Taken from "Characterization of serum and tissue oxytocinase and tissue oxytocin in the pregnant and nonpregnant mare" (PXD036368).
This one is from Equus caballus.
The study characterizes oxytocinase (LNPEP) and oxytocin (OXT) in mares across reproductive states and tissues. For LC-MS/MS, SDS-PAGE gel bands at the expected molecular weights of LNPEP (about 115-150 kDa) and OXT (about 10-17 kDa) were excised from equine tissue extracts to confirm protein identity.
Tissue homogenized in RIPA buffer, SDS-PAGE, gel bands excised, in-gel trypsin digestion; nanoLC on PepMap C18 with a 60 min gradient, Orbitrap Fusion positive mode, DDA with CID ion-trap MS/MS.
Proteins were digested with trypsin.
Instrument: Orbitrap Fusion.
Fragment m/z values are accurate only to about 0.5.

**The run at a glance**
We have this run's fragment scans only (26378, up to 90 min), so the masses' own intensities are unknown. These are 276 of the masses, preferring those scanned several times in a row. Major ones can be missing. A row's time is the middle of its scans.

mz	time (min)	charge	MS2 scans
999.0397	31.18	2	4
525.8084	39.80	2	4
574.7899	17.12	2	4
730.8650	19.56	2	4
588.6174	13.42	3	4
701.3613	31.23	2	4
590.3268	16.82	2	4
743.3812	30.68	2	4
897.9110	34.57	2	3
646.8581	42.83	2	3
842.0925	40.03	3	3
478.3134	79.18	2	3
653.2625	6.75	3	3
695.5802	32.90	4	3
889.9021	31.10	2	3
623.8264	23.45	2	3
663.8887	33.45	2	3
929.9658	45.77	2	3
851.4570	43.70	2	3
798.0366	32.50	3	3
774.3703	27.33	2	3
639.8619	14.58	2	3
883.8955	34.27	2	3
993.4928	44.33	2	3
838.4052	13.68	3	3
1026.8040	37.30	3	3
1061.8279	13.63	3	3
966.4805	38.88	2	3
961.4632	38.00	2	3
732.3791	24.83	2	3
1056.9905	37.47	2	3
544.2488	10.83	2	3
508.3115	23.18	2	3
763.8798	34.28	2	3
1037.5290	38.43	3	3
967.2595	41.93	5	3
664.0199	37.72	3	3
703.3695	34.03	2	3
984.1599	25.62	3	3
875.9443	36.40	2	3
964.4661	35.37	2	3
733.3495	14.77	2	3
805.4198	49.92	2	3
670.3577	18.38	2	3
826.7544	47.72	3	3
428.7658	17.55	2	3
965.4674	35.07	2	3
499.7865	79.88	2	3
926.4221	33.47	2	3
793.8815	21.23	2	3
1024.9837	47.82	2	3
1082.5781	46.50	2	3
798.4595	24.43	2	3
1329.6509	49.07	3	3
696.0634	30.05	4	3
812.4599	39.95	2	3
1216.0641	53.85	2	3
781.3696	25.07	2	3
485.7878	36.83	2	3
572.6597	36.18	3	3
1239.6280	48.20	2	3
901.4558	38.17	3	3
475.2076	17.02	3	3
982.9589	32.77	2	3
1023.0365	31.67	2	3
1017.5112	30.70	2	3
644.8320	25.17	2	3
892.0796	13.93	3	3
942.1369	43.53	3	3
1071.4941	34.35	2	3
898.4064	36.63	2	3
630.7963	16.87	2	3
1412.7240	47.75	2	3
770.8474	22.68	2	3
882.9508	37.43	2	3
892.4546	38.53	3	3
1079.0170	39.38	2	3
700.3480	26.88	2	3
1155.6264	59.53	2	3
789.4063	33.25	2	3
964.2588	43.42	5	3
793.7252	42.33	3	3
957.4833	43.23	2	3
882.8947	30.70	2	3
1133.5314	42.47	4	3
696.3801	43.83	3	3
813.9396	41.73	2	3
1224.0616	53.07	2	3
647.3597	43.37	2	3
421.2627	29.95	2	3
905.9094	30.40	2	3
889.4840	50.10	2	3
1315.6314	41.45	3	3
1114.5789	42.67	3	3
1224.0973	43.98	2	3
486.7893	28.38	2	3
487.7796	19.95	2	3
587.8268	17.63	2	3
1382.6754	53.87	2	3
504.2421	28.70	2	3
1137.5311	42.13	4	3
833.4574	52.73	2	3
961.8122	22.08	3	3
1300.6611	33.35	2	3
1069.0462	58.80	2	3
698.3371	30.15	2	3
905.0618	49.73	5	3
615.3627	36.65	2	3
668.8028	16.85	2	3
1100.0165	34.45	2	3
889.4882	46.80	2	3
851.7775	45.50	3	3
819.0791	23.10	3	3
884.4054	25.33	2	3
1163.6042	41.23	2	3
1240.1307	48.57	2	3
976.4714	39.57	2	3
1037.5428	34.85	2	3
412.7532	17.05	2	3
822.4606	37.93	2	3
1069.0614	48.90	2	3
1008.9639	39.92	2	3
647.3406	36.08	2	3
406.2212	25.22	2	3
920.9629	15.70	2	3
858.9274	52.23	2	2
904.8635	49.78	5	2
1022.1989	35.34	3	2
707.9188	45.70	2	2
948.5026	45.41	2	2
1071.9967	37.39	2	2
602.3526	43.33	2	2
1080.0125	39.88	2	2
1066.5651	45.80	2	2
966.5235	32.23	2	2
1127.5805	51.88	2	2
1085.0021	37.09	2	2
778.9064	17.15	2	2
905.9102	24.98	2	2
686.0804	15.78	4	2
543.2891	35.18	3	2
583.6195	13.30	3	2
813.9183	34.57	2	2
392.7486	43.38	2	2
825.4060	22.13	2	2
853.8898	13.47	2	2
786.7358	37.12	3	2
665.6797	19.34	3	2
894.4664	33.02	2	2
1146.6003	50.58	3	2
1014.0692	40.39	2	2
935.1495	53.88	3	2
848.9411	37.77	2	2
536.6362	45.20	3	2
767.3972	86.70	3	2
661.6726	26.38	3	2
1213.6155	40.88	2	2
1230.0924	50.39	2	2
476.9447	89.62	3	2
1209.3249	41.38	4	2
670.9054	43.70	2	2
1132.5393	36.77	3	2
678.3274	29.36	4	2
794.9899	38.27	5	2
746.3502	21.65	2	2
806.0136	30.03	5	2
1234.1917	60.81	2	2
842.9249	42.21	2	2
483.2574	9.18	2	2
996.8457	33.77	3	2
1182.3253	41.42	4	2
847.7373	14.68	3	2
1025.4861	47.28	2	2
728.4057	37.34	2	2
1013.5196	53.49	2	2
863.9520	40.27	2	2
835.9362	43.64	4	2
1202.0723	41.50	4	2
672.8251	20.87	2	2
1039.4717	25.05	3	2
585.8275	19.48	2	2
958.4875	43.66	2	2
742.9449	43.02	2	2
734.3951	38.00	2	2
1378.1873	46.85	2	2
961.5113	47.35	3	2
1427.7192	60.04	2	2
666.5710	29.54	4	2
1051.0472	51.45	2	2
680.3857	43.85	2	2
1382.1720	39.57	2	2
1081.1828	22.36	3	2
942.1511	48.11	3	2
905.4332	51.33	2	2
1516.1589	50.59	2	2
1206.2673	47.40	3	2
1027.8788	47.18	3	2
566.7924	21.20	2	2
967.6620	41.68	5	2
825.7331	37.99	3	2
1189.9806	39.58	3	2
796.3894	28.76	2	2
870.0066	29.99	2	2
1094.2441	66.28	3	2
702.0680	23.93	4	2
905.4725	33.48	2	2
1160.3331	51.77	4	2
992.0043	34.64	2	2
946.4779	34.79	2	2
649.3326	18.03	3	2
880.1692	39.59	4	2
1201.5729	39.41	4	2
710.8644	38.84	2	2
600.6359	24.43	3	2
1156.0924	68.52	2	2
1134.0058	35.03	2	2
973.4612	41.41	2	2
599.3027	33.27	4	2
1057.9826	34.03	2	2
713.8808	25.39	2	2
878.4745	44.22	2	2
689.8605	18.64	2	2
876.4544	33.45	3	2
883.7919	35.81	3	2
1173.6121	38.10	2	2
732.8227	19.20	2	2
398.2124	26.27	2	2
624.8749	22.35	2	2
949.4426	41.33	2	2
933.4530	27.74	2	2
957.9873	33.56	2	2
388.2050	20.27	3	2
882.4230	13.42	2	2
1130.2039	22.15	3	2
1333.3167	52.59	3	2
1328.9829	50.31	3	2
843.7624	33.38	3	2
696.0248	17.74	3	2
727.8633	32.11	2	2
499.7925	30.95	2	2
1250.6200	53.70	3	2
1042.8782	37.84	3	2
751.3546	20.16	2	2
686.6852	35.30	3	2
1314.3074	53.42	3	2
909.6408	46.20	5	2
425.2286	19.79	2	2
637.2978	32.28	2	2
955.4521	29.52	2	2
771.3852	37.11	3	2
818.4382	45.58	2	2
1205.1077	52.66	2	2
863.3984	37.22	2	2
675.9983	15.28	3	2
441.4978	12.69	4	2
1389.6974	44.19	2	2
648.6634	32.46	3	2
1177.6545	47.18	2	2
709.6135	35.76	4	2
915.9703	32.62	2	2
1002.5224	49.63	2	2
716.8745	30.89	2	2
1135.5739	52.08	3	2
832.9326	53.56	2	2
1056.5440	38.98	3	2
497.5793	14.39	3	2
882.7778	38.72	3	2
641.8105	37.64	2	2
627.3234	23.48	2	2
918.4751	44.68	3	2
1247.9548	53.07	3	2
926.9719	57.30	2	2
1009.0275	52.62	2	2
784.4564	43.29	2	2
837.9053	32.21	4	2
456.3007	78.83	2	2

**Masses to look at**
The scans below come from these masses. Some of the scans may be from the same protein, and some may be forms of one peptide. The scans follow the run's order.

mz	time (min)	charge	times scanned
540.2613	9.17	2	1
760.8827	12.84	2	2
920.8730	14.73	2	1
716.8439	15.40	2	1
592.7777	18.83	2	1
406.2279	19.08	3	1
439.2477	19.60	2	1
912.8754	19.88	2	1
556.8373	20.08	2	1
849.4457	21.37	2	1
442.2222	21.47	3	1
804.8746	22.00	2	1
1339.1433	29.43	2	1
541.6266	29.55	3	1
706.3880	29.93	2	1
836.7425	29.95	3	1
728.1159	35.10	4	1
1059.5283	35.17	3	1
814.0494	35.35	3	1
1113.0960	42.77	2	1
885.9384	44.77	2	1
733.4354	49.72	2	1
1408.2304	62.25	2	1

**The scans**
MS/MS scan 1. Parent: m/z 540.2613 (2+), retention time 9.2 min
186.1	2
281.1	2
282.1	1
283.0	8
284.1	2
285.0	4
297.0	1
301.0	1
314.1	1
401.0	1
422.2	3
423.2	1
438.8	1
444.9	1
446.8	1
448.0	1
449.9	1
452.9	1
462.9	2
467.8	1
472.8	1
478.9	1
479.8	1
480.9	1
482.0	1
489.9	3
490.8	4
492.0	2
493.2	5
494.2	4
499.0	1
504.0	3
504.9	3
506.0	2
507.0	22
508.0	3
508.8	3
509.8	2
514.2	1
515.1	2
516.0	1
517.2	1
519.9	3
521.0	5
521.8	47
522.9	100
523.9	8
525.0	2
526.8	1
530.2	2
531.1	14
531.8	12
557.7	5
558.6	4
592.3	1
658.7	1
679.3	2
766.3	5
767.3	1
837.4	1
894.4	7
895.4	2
Labelled peaks: 422.2 -> y3 +M(+15.99)QK, 493.2 -> y4 +A, 766.3 -> y7 +SSV, 894.4 -> y9 +GA, 531.1 -> prec-H2O 2+, 423.2 -> y3 isotope, 767.3 -> y7 isotope, 895.4 -> y9 isotope
First choice: GQGASSVAM(+15.99)QK, probability 90%

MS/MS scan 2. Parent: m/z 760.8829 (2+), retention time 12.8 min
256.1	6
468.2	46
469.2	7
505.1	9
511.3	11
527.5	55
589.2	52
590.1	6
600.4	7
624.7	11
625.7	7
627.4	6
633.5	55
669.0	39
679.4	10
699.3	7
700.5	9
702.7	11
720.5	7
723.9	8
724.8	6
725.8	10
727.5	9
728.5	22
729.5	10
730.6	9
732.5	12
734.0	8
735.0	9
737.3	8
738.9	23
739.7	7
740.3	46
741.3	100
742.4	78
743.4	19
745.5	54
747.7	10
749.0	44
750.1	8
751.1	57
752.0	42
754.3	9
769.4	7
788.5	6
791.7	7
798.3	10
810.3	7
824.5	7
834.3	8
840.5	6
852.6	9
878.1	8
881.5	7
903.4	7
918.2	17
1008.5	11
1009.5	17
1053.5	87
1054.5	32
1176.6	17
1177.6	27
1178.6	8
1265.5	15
Labelled peaks: 600.4 -> y6, 788.5 -> y8 +TS, 1053.5 -> y11 +PPA, 527.5 -> y11 2+, 1265.5 -> y13 +PD, 633.5 -> y13 2+, 669.0 -> y14 2+ +A, 256.1 -> b3 +SPA, 468.2 -> b5 +PD, 834.3 -> b9, 903.4 -> b10-H2O, 469.2 -> b5 isotope, 1054.5 -> y11 isotope
First choice: SPAPDPPATSPSTPAK, probability 90%

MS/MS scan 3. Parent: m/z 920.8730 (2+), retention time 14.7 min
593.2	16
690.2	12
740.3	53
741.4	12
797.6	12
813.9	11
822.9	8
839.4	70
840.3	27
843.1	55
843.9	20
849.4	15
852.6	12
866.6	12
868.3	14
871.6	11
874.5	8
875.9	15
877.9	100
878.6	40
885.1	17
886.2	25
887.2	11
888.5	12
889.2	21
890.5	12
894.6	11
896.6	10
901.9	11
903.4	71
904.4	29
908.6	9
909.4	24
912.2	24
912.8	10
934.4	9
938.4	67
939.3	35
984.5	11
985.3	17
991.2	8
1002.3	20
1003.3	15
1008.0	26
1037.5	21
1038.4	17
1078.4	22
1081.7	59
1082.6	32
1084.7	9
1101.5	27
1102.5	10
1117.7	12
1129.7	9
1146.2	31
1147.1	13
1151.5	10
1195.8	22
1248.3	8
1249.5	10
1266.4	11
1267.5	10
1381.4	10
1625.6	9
Labelled peaks: 593.2 -> y5, 740.3 -> y6 +M(+15.99), 839.4 -> y7 +V, 938.4 -> y8 +V, 1037.5 -> y9 +V, 1151.5 -> y10 +N, 1266.4 -> y11 +D, 1381.4 -> y12 +D, 1625.6 -> y14 +DE, 690.2 -> b6, 903.4 -> b8 +NV, 1002.3 -> b9 +V, 1101.5 -> b10 +V, 1249.5 -> y11-NH3, 984.5 -> b9-H2O, 912.2 -> prec-H2O 2+, 741.4 -> y6 isotope, 840.3 -> y7 isotope, 904.4 -> b8 isotope, 939.3 -> y8 isotope, 1003.3 -> b9 isotope, 1038.4 -> y9 isotope, 1102.5 -> b10 isotope, 1267.5 -> y11 isotope
First choice: SQDEDDNVVVM(+15.99)DDSEK, probability 99%

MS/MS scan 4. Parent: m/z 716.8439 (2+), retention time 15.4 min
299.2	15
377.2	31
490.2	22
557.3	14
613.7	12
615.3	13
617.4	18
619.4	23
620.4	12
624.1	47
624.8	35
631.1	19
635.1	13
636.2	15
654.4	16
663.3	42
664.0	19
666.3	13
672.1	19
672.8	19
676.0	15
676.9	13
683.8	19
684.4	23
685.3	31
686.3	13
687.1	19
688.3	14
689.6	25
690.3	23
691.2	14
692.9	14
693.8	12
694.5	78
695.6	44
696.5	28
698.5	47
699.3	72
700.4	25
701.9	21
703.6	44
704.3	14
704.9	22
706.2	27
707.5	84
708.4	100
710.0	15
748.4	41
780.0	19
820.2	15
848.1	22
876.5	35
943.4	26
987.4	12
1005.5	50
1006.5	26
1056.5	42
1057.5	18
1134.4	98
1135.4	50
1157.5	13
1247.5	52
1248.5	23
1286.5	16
Labelled peaks: 377.2 -> y3 +TEK, 490.2 -> y4 +L, 619.4 -> y5 +E, 748.4 -> y6 +E, 876.5 -> y7 +Q, 1005.5 -> y8 +E, 1134.4 -> y9 +E, 1247.5 -> y10 +I, 624.1 -> y10 2+, 299.2 -> b3 +GQI, 557.3 -> b5 +EE, 685.3 -> b6 +Q, 943.4 -> b8 +EE, 1056.5 -> b9 +L, 1157.5 -> b10 +T, 1286.5 -> b11 +E, 987.4 -> y8-H2O, 707.5 -> prec-H2O 2+, 620.4 -> y5 isotope, 686.3 -> b6 isotope, 1006.5 -> y8 isotope, 1057.5 -> b9 isotope, 1135.4 -> y9 isotope, 1248.5 -> y10 isotope
First choice: GQIEEQEELTEK, probability 99%

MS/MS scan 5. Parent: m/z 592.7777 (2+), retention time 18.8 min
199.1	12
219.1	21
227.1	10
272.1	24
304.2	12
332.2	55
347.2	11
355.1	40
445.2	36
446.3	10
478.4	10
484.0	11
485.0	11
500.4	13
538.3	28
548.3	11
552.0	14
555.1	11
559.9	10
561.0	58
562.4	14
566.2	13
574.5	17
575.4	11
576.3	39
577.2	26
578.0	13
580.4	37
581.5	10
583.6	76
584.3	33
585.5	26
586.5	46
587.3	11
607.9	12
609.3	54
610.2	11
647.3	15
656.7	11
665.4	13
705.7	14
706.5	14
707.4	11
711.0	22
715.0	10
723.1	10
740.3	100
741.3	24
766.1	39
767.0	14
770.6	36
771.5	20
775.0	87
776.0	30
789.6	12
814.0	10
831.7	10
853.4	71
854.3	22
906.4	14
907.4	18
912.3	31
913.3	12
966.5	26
Labelled peaks: 538.3 -> y4, 609.3 -> y5 +A, 740.3 -> y6 +M, 853.4 -> y7 +L, 966.5 -> y8 +L, 484.0 -> y8 2+, 219.1 -> b2 +M(+15.99)A, 332.2 -> b3 +L, 445.2 -> b4 +L, 576.3 -> b5 +M, 647.3 -> b6 +A, 304.2 -> a3, 548.3 -> a5, 583.6 -> prec-H2O 2+, 446.3 -> b4 isotope, 610.2 -> y5 isotope, 741.3 -> y6 isotope, 854.3 -> y7 isotope
First choice: M(+15.99)ALLMAEM(+15.99)SR, probability 99%

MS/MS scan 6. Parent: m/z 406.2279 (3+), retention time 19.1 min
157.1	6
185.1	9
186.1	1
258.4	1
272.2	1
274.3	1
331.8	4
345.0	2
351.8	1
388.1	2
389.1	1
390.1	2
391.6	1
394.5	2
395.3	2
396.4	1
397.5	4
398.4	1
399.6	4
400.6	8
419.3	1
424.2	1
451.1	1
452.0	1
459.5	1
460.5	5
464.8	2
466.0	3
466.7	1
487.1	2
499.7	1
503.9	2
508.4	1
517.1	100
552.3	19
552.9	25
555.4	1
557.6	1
Labelled peaks: 331.8 -> y5 2+, 460.5 -> y7 2+ +QE, 517.1 -> y8 2+ +L, 552.3 -> y9 2+ +A, 185.1 -> b2 +LA
First choice: LALQEDKFPR, probability 99%

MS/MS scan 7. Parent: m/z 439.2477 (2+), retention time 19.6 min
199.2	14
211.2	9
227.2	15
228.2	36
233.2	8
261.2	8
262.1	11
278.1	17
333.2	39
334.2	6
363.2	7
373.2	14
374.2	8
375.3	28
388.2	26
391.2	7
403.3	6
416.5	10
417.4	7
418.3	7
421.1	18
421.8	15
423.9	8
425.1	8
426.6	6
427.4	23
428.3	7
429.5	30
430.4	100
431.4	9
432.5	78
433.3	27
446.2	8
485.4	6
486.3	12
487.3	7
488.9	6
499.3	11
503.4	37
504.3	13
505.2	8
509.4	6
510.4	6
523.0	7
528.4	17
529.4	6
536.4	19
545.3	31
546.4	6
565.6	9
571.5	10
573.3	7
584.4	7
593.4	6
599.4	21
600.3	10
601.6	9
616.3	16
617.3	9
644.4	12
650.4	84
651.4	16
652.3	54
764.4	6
Labelled peaks: 262.1 -> y2 +SR, 333.2 -> y3 +A, 432.5 -> y4 +V, 503.4 -> y5 +A, 650.4 -> y6 +F, 764.4 -> y7 +N, 228.2 -> b2 +LN, 375.3 -> b3 +F, 446.2 -> b4 +A, 545.3 -> b5 +V, 616.3 -> b6 +A, 485.4 -> y5-H2O, 486.3 -> y5-NH3, 211.2 -> b2-NH3, 528.4 -> b5-NH3, 599.4 -> b6-NH3, 418.3 -> a4, 430.4 -> prec-H2O 2+, 433.3 -> y4 isotope, 504.3 -> y5 isotope, 529.4 -> b5-NH3 isotope, 546.4 -> b5 isotope, 600.3 -> b6-NH3 isotope, 651.4 -> y6 isotope
First choice: LNFAVASR, probability 99%

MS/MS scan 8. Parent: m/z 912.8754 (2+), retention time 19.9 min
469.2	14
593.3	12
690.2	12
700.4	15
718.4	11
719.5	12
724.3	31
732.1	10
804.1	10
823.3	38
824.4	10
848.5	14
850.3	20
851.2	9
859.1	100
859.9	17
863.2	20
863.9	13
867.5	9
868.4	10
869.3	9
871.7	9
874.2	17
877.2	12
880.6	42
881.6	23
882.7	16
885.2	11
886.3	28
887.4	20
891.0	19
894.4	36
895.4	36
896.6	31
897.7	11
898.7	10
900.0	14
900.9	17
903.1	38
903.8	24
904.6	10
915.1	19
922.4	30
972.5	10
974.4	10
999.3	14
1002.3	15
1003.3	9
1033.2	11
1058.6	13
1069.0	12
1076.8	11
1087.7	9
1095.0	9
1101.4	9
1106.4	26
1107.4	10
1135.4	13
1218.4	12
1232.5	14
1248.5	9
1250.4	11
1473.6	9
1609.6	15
Compared with scan 3, this peptide measures about 16.00 Da lighter. The peaks in common include scan 3's b6, b9, b10 and y5. Shifted by that mass: scan 3's y6 to 724.3, y7 to 823.3, y8 to 922.4, y10 to 1135.4, y11 to 1250.4.
Labelled peaks: 593.3 -> y5, 724.3 -> y6 +M, 823.3 -> y7 +V, 922.4 -> y8 +V, 1135.4 -> y10 +NV, 1250.4 -> y11 +D, 1609.6 -> y14 +DED, 690.2 -> b6, 804.1 -> b7 +N, 1002.3 -> b9 +VV, 1101.4 -> b10 +V, 1232.5 -> b11 +M, 885.2 -> b8-H2O, 886.3 -> b8-NH3, 903.8 -> prec-H2O 2+, 824.4 -> y7 isotope, 887.4 -> b8-NH3 isotope, 1003.3 -> b9 isotope
First choice: SQDEDDNVVVMDDSEK, probability 99%

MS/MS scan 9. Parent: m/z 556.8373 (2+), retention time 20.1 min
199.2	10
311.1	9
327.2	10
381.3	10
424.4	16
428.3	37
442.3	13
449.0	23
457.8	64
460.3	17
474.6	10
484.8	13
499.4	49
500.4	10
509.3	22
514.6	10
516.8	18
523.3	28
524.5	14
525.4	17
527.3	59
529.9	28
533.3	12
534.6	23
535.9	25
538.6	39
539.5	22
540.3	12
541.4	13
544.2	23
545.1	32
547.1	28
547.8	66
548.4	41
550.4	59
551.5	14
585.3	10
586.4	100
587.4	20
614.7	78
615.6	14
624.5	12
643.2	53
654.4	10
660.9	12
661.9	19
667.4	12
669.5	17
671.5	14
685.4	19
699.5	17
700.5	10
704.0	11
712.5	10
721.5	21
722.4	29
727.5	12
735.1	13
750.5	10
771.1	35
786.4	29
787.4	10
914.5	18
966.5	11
Labelled peaks: 428.3 -> y4, 499.4 -> y5 +A, 586.4 -> y6 +S, 699.5 -> y7 +L, 786.4 -> y8 +S, 914.5 -> y9 +Q, 457.8 -> y9 2+, 199.2 -> b2 +VV, 327.2 -> b3 +Q, 527.3 -> b5 +SL, 685.4 -> b7 +SA, 966.5 -> b10 +PAL, 509.3 -> b5-H2O, 667.4 -> b7-H2O, 547.8 -> prec-H2O 2+, 500.4 -> y5 isotope, 587.4 -> y6 isotope, 787.4 -> y8 isotope
First choice: VVQSLSAPALK, probability 99%

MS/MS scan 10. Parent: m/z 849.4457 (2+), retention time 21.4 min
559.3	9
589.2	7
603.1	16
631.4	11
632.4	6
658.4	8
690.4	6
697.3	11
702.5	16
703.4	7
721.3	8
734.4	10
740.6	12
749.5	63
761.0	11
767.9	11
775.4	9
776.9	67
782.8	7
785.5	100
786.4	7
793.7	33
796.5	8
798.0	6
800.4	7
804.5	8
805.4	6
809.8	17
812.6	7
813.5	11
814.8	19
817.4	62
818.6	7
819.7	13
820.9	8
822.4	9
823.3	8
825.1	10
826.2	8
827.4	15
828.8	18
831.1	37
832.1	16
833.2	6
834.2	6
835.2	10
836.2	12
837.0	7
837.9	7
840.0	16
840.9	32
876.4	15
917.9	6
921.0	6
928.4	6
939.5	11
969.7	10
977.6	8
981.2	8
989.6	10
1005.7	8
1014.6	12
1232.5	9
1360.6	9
Labelled peaks: 559.3 -> y5, 775.4 -> y7 +TD, 876.4 -> y8 +T, 989.6 -> y9 +L, 1232.5 -> y11 +EN, 1360.6 -> y12 +Q, 749.5 -> y13 2+ +H, 822.4 -> b7, 804.5 -> b7-H2O, 840.9 -> prec-H2O 2+
First choice: TVHQENLTTDLTAVR, probability 99%

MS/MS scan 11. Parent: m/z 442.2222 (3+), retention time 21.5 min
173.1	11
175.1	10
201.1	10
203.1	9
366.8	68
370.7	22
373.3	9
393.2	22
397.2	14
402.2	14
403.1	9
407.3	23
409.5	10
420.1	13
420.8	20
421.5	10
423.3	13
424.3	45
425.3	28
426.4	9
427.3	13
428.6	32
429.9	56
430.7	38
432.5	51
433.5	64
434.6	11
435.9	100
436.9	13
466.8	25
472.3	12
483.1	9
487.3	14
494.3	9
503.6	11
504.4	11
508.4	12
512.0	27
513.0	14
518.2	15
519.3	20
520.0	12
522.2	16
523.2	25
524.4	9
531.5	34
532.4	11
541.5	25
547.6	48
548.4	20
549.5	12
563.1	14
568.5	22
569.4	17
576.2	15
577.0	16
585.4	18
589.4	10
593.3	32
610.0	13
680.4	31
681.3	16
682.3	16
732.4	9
Labelled peaks: 175.1 -> y1 +R, 393.2 -> y3 +MS, 522.2 -> y4 +E, 593.3 -> y5 +A, 370.7 -> y6 2+ +M(+15.99), 427.3 -> y7 2+ +L, 519.3 -> y9 2+ +AL, 472.3 -> b4, 585.4 -> b5 +L, 732.4 -> b6 +M(+15.99), 366.8 -> b6 2+, 402.2 -> b7 2+ +A, 466.8 -> b8 2+ +E
First choice: RMALLM(+15.99)AEMSR, probability 99%

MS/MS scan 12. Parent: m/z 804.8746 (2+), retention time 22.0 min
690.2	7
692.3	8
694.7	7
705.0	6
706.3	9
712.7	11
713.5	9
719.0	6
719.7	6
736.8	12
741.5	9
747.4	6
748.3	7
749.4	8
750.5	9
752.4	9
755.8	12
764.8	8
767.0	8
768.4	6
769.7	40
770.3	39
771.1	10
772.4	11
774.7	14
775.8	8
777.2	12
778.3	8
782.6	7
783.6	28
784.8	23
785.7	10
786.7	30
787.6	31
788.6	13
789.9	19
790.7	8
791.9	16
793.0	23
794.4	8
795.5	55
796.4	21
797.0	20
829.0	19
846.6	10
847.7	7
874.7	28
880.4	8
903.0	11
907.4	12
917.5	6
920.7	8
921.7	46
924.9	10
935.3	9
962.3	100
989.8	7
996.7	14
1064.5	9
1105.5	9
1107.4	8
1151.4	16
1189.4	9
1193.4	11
Labelled peaks: 749.4 -> y7, 935.3 -> y9 +EG, 1064.5 -> y10 +E, 1151.4 -> y11 +S, 748.3 -> y14 2+ +AC(+57.02)L, 1189.4 -> b11, 917.5 -> y9-H2O, 795.5 -> prec-H2O 2+
First choice: LAC(+57.02)LSEEGSEIESGK, probability 99%

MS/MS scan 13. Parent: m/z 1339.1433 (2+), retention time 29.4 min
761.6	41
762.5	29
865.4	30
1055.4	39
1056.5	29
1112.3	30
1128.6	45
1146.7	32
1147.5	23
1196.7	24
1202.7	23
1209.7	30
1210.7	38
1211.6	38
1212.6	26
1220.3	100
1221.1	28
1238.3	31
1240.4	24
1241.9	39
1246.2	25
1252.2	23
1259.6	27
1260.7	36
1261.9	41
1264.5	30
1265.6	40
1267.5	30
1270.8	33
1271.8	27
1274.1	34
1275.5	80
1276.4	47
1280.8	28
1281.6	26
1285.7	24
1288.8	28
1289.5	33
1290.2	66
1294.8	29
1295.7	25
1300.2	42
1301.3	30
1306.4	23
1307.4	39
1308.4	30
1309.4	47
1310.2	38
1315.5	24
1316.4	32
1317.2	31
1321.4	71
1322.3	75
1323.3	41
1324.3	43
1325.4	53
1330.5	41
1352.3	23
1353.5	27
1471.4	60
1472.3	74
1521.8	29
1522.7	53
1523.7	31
Labelled peaks: no assignments
First choice: no confident match

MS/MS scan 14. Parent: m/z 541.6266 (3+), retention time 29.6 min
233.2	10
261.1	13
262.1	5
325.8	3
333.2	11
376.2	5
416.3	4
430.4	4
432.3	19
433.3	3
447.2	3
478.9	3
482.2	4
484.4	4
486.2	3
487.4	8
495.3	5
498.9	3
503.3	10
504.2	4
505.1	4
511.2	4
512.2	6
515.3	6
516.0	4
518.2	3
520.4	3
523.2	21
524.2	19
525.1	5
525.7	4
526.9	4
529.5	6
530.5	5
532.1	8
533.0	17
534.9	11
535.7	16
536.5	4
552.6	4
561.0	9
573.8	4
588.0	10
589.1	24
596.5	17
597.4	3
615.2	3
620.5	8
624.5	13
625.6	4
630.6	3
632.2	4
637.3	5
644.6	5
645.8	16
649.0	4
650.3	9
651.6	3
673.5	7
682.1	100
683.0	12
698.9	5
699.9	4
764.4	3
Compared with scan 7, this peptide measures about 745.38 Da heavier. Shared peaks include that scan's y3, y4, y5, y6 and y7.
Labelled peaks: 333.2 -> y3 +ASR, 432.3 -> y4 +V, 503.3 -> y5 +A, 650.3 -> y6 +F, 764.4 -> y7 +N, 589.1 -> y11 2+, 624.5 -> y12 2+ +A, 682.1 -> y13 2+ +D, 261.1 -> b2 +FL, 376.2 -> b3 +D, 447.2 -> b4 +A, 561.0 -> b10 2+, 596.5 -> b11 2+ +A, 645.8 -> b12 2+ +V, 233.2 -> a2, 535.7 -> prec-H2O 3+, 433.3 -> y4 isotope
First choice: FLDAGNKLNFAVASR, probability 99%

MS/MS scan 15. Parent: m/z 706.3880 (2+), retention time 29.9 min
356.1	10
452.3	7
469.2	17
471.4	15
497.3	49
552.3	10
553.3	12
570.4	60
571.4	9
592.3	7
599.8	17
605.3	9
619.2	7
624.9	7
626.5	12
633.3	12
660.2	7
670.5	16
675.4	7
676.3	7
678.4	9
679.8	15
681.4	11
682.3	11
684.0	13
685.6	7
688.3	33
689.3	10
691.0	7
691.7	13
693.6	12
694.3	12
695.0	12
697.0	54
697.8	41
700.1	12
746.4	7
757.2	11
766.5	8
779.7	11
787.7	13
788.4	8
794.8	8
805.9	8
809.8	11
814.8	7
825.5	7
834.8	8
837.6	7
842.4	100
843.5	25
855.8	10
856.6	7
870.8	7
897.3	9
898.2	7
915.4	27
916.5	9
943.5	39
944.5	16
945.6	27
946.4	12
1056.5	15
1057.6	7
Labelled peaks: 497.3 -> y4, 842.4 -> y7 +PFT, 943.5 -> y8 +T, 1056.5 -> y9 +L, 599.8 -> y11 2+ +AA, 356.1 -> b4, 469.2 -> b5 +L, 570.4 -> b6 +T, 915.4 -> b9 +PFT, 825.5 -> y7-NH3, 452.3 -> b5-NH3, 552.3 -> b6-H2O, 553.3 -> b6-NH3, 697.0 -> prec-H2O 2+, 571.4 -> b6 isotope, 843.5 -> y7 isotope, 916.5 -> b9 isotope, 944.5 -> y8 isotope, 1057.6 -> y9 isotope
First choice: NVAALTPFTPPQR, probability 99%

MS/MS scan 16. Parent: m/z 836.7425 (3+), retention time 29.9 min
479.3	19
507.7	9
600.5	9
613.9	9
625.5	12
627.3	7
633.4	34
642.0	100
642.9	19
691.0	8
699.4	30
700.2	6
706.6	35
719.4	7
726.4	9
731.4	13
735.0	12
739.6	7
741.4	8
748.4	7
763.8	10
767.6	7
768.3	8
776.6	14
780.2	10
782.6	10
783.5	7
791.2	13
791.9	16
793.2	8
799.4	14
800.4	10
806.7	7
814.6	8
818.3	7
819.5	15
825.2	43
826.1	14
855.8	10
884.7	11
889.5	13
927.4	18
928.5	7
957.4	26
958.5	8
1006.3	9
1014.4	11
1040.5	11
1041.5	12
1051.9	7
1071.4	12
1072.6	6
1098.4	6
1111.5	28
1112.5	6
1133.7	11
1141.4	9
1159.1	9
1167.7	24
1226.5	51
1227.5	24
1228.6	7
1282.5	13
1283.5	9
Labelled peaks: 731.4 -> y6, 957.4 -> y8 +PE, 479.3 -> y8 2+, 1014.4 -> y9 +G, 507.7 -> y9 2+, 1071.4 -> y10 +G, 1282.5 -> y12 +PN, 642.0 -> y12 2+, 699.4 -> y13 2+ +D, 735.0 -> y14 2+ +A, 791.2 -> y15 2+ +L, 884.7 -> y16 2+ +W, 627.3 -> b6, 741.4 -> b7 +N, 927.4 -> b8 +W, 1040.5 -> b9 +L, 1226.5 -> b11 +AD, 613.9 -> b11 2+, 719.4 -> b13 2+ +PN, 776.6 -> b15 2+ +GG, 825.2 -> b16 2+ +P, 889.5 -> b17 2+ +E, 1167.7 -> b22 2+, 1111.5 -> b10 or b21 2+, 928.5 -> b8 isotope, 958.5 -> y8 isotope, 1072.6 -> y10 isotope, 1227.5 -> b11 isotope, 1283.5 -> y12 isotope
First choice: KIDAAQNWLADPNGGPEGEEQIR, probability 99%

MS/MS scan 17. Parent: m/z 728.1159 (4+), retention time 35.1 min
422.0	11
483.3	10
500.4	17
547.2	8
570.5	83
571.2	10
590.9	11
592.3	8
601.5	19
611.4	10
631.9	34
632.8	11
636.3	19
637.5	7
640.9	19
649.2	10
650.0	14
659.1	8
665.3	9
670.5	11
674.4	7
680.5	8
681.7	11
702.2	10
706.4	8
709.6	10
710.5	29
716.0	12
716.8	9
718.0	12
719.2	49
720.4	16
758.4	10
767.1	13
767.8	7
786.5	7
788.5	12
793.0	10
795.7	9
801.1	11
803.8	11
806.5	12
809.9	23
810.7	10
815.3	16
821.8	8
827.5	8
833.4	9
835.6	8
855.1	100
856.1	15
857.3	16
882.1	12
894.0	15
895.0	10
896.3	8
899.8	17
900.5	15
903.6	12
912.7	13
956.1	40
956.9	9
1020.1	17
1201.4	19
Labelled peaks: 547.2 -> y5, 806.5 -> y14 2+, 855.1 -> y15 2+ +P, 570.5 -> y15 3+, 912.7 -> y16 2+ +D, 956.1 -> y17 2+ +S, 1020.1 -> y18 2+ +Q, 680.5 -> y18 3+, 809.9 -> y21 3+ +QM(+15.99)L, 483.3 -> b5, 611.4 -> b6 +Q, 758.4 -> b7 +M(+15.99), 1201.4 -> b11, 631.9 -> y11 2+ or y17-H2O 3+
First choice: LVQAAQM(+15.99)LQSDPYSVPARDYLIDGSR, probability 99%

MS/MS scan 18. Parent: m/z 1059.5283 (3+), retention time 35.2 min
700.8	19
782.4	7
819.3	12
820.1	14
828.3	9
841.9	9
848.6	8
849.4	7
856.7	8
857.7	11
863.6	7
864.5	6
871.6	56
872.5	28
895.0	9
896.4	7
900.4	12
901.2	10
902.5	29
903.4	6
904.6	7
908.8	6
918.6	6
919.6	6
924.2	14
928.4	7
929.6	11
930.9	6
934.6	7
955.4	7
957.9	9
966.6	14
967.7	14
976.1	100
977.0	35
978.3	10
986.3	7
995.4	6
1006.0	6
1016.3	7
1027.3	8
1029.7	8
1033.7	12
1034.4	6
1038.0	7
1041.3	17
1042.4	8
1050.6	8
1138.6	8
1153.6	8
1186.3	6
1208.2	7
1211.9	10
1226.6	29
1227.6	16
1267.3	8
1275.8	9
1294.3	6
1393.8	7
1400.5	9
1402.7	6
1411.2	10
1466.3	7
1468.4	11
Compared with scan 16, this peptide measures about 668.36 Da heavier. Recurring here: that scan's b11. Shifted by that mass, divided by the ion's charge: scan 16's y9 2+ to 841.9 (y16 2+ here), y12 2+ to 976.1 (y19 2+ here), y13 2+ to 1033.7 (y20 2+ here).
Labelled peaks: 841.9 -> y16 2+, 976.1 -> y19 2+ +PNG, 1033.7 -> y20 2+ +D, 1275.8 -> y24 2+, 1411.2 -> y27 2+ +AAQ, 1468.4 -> y28 2+ +D, 1226.6 -> b11, 1466.3 -> b28 2+, 1227.6 -> b11 isotope
First choice: KIDAAQNWLADPNGGPEGEEQIRGALAEAR, probability 85%

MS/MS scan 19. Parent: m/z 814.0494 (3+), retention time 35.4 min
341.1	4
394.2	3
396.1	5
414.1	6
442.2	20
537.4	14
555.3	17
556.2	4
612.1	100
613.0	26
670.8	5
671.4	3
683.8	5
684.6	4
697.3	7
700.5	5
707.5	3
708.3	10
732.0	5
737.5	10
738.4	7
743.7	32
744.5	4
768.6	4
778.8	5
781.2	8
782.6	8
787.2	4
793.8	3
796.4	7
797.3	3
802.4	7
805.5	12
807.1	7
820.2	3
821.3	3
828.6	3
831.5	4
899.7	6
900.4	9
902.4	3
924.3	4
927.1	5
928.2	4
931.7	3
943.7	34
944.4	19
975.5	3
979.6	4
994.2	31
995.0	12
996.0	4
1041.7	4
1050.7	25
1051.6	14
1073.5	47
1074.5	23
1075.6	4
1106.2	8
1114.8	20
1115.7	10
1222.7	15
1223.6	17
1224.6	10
Labelled peaks: 807.1 -> y14 2+, 994.2 -> y17 2+ +TSW, 1050.7 -> y18 2+ +L, 1114.8 -> y19 2+ +Q, 743.7 -> y19 3+, 341.1 -> b3 +VLQ, 555.3 -> b5 +LT, 828.6 -> b7 +SW, 1073.5 -> b19 2+, 737.5 -> y19-H2O 3+, 537.4 -> b5-H2O, 943.7 -> y16 2+ or b8, 556.2 -> b5 isotope
First choice: VLQLTSWDEDAWASKDTEAM(+15.99)K, probability 99%

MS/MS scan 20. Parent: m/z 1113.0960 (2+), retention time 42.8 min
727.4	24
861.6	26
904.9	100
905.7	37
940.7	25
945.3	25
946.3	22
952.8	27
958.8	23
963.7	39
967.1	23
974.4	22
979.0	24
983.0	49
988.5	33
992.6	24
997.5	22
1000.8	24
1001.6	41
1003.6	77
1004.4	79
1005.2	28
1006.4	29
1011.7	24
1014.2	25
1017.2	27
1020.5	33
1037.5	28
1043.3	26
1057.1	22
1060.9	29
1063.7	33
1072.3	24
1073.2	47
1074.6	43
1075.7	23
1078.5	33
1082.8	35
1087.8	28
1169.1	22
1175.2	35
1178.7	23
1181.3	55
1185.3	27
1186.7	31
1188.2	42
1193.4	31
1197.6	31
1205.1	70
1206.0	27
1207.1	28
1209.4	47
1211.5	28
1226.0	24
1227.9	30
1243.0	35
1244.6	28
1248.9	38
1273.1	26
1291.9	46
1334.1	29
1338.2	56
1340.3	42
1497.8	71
Labelled peaks: 1074.6 -> y12, 1497.8 -> y16, 727.4 -> b8, 1075.7 -> y12 isotope
First choice: LGGSSDPLPQVVGLTASVGVGDAK at M+1, probability 25%

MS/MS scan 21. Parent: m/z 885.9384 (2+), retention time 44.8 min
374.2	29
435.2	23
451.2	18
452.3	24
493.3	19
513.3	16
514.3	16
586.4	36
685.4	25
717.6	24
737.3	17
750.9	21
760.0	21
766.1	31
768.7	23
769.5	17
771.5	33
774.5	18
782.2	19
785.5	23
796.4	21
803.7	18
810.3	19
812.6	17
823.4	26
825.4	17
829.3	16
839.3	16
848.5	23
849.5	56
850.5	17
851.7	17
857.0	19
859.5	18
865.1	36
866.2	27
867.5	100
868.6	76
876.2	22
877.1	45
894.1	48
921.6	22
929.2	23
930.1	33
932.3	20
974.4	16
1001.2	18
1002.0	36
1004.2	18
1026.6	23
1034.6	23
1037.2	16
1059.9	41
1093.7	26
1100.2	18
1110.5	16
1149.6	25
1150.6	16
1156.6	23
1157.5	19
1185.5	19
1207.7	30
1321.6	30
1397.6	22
Labelled peaks: 374.2 -> y4, 586.4 -> y6 +LV, 685.4 -> y7 +V, 848.5 -> y8 +Y, 1034.6 -> y9 +W, 1149.6 -> y10 +D, 1321.6 -> y12 +GD, 812.6 -> y15 2+ +SNT, 737.3 -> b7, 1185.5 -> b10 +WYV, 1397.6 -> b12 +LV, 877.1 -> prec-H2O 2+, 1150.6 -> y10 isotope
First choice: FSNTGDDWYVLVGVAK, probability 99%

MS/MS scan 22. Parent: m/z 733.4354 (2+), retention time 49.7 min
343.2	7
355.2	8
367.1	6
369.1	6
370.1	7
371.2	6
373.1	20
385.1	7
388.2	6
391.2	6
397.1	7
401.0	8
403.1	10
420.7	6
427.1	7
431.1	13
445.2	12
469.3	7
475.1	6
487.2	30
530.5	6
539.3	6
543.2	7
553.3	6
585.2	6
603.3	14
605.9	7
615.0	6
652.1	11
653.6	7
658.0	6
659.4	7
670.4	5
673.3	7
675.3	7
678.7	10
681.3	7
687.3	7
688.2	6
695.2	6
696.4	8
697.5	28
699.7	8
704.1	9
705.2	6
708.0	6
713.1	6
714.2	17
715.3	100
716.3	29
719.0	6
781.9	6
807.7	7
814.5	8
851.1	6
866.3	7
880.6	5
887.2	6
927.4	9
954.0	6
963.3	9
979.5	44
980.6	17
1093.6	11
Labelled peaks: 373.1 -> y3 +PEK, 487.2 -> y4 +N, 814.5 -> y7 +DVL, 927.4 -> y8 +L, 539.3 -> b5, 866.3 -> b8 +LDV, 979.5 -> b9 +L, 1093.6 -> b10 +N, 355.2 -> y3-H2O, 681.3 -> y6-H2O, 980.6 -> b9 isotope
First choice: ALQLILDVLNPEK, probability 99%

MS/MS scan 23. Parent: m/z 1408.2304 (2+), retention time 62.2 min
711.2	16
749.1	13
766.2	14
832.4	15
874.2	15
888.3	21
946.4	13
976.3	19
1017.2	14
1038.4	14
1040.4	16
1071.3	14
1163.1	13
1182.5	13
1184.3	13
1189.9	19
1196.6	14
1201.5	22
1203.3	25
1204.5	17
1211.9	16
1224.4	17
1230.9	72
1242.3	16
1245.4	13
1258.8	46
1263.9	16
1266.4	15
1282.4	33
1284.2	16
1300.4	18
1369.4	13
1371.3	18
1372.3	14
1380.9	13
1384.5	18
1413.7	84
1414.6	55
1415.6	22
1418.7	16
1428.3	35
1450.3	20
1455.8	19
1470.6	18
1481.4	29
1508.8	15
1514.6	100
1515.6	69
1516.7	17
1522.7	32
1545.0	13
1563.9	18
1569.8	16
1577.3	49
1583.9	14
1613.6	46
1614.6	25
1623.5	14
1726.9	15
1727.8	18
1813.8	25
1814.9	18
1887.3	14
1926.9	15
Labelled peaks: 1040.4 -> y10, 1203.3 -> y11 +Y, 1413.7 -> y13 +PI, 1514.6 -> y14 +T, 1613.6 -> y15 +V, 1726.9 -> y16 +L, 1813.8 -> y17 +S, 1926.9 -> y18 +L, 1230.9 -> y23 2+, 888.3 -> b9, 1201.5 -> b12 +LSL, 1300.4 -> b13 +V, 1282.4 -> b13-H2O, 1414.6 -> y13 isotope, 1515.6 -> y14 isotope, 1614.6 -> y15 isotope, 1727.8 -> y16 isotope, 1814.9 -> y17 isotope
First choice: GPEAPSSFDLSLVTPIYSSALSSFLTK at M+1, probability 90%

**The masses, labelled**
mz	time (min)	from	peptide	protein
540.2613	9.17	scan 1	GQGASSVAM(+15.99)QK	VCL
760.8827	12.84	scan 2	SPAPDPPATSPSTPAK	MYBBP1A
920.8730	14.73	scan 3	SQDEDDNVVVM(+15.99)DDSEK	MYBBP1A
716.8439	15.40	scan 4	GQIEEQEELTEK	PRPF6
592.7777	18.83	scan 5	M(+15.99)ALLMAEM(+15.99)SR	VCL
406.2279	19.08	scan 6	LALQEDKFPR	MYBBP1A
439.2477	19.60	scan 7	LNFAVASR	PDIA3
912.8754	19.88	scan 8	SQDEDDNVVVMDDSEK	MYBBP1A
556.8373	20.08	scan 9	VVQSLSAPALK	MYBBP1A
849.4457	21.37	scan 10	TVHQENLTTDLTAVR	MYBBP1A
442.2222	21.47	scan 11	RMALLM(+15.99)AEMSR	VCL
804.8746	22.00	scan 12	LAC(+57.02)LSEEGSEIESGK	DIS3
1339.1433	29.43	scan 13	not assigned	-
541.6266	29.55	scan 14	FLDAGNKLNFAVASR	PDIA3
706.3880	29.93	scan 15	NVAALTPFTPPQR	MYBBP1A
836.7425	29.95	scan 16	KIDAAQNWLADPNGGPEGEEQIR	VCL
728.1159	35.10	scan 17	LVQAAQM(+15.99)LQSDPYSVPARDYLIDGSR	VCL
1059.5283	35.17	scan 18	KIDAAQNWLADPNGGPEGEEQIRGALAEAR	VCL
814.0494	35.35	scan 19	VLQLTSWDEDAWASKDTEAM(+15.99)K	VCL
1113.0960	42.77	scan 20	LGGSSDPLPQVVGLTASVGVGDAK at M+1 (only a guess)	RIGI, if the peptide is right
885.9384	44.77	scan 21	FSNTGDDWYVLVGVAK	SF3B3
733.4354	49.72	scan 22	ALQLILDVLNPEK	MYBBP1A
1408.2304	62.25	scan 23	GPEAPSSFDLSLVTPIYSSALSSFLTK at M+1	MYBBP1A

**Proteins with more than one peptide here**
- Scans 1, 5, 11, 16, 17, 18 and 19: 7 peptides of Vinculin (VCL, A0A9L0RX02). These scans cover residues 306-331, 465-485, 560-570, 605-634 and 1211-1221 of its 1352 residues.
- Scans 2, 3, 6, 8, 9, 10, 15, 22 and 23: 8 peptides of MYB binding protein 1a (MYBBP1A, A0A9L0STM6). These scans cover residues 520-529, 640-650, 804-816, 933-961, 1210-1236, 1345-1359 and 1484-1499 of its 1668 residues.
- Scans 7 and 14: 2 peptides of Protein disulfide-isomerase (PDIA3, A0A9L0SBW6). These scans cover residues 290-304 of its 512 residues.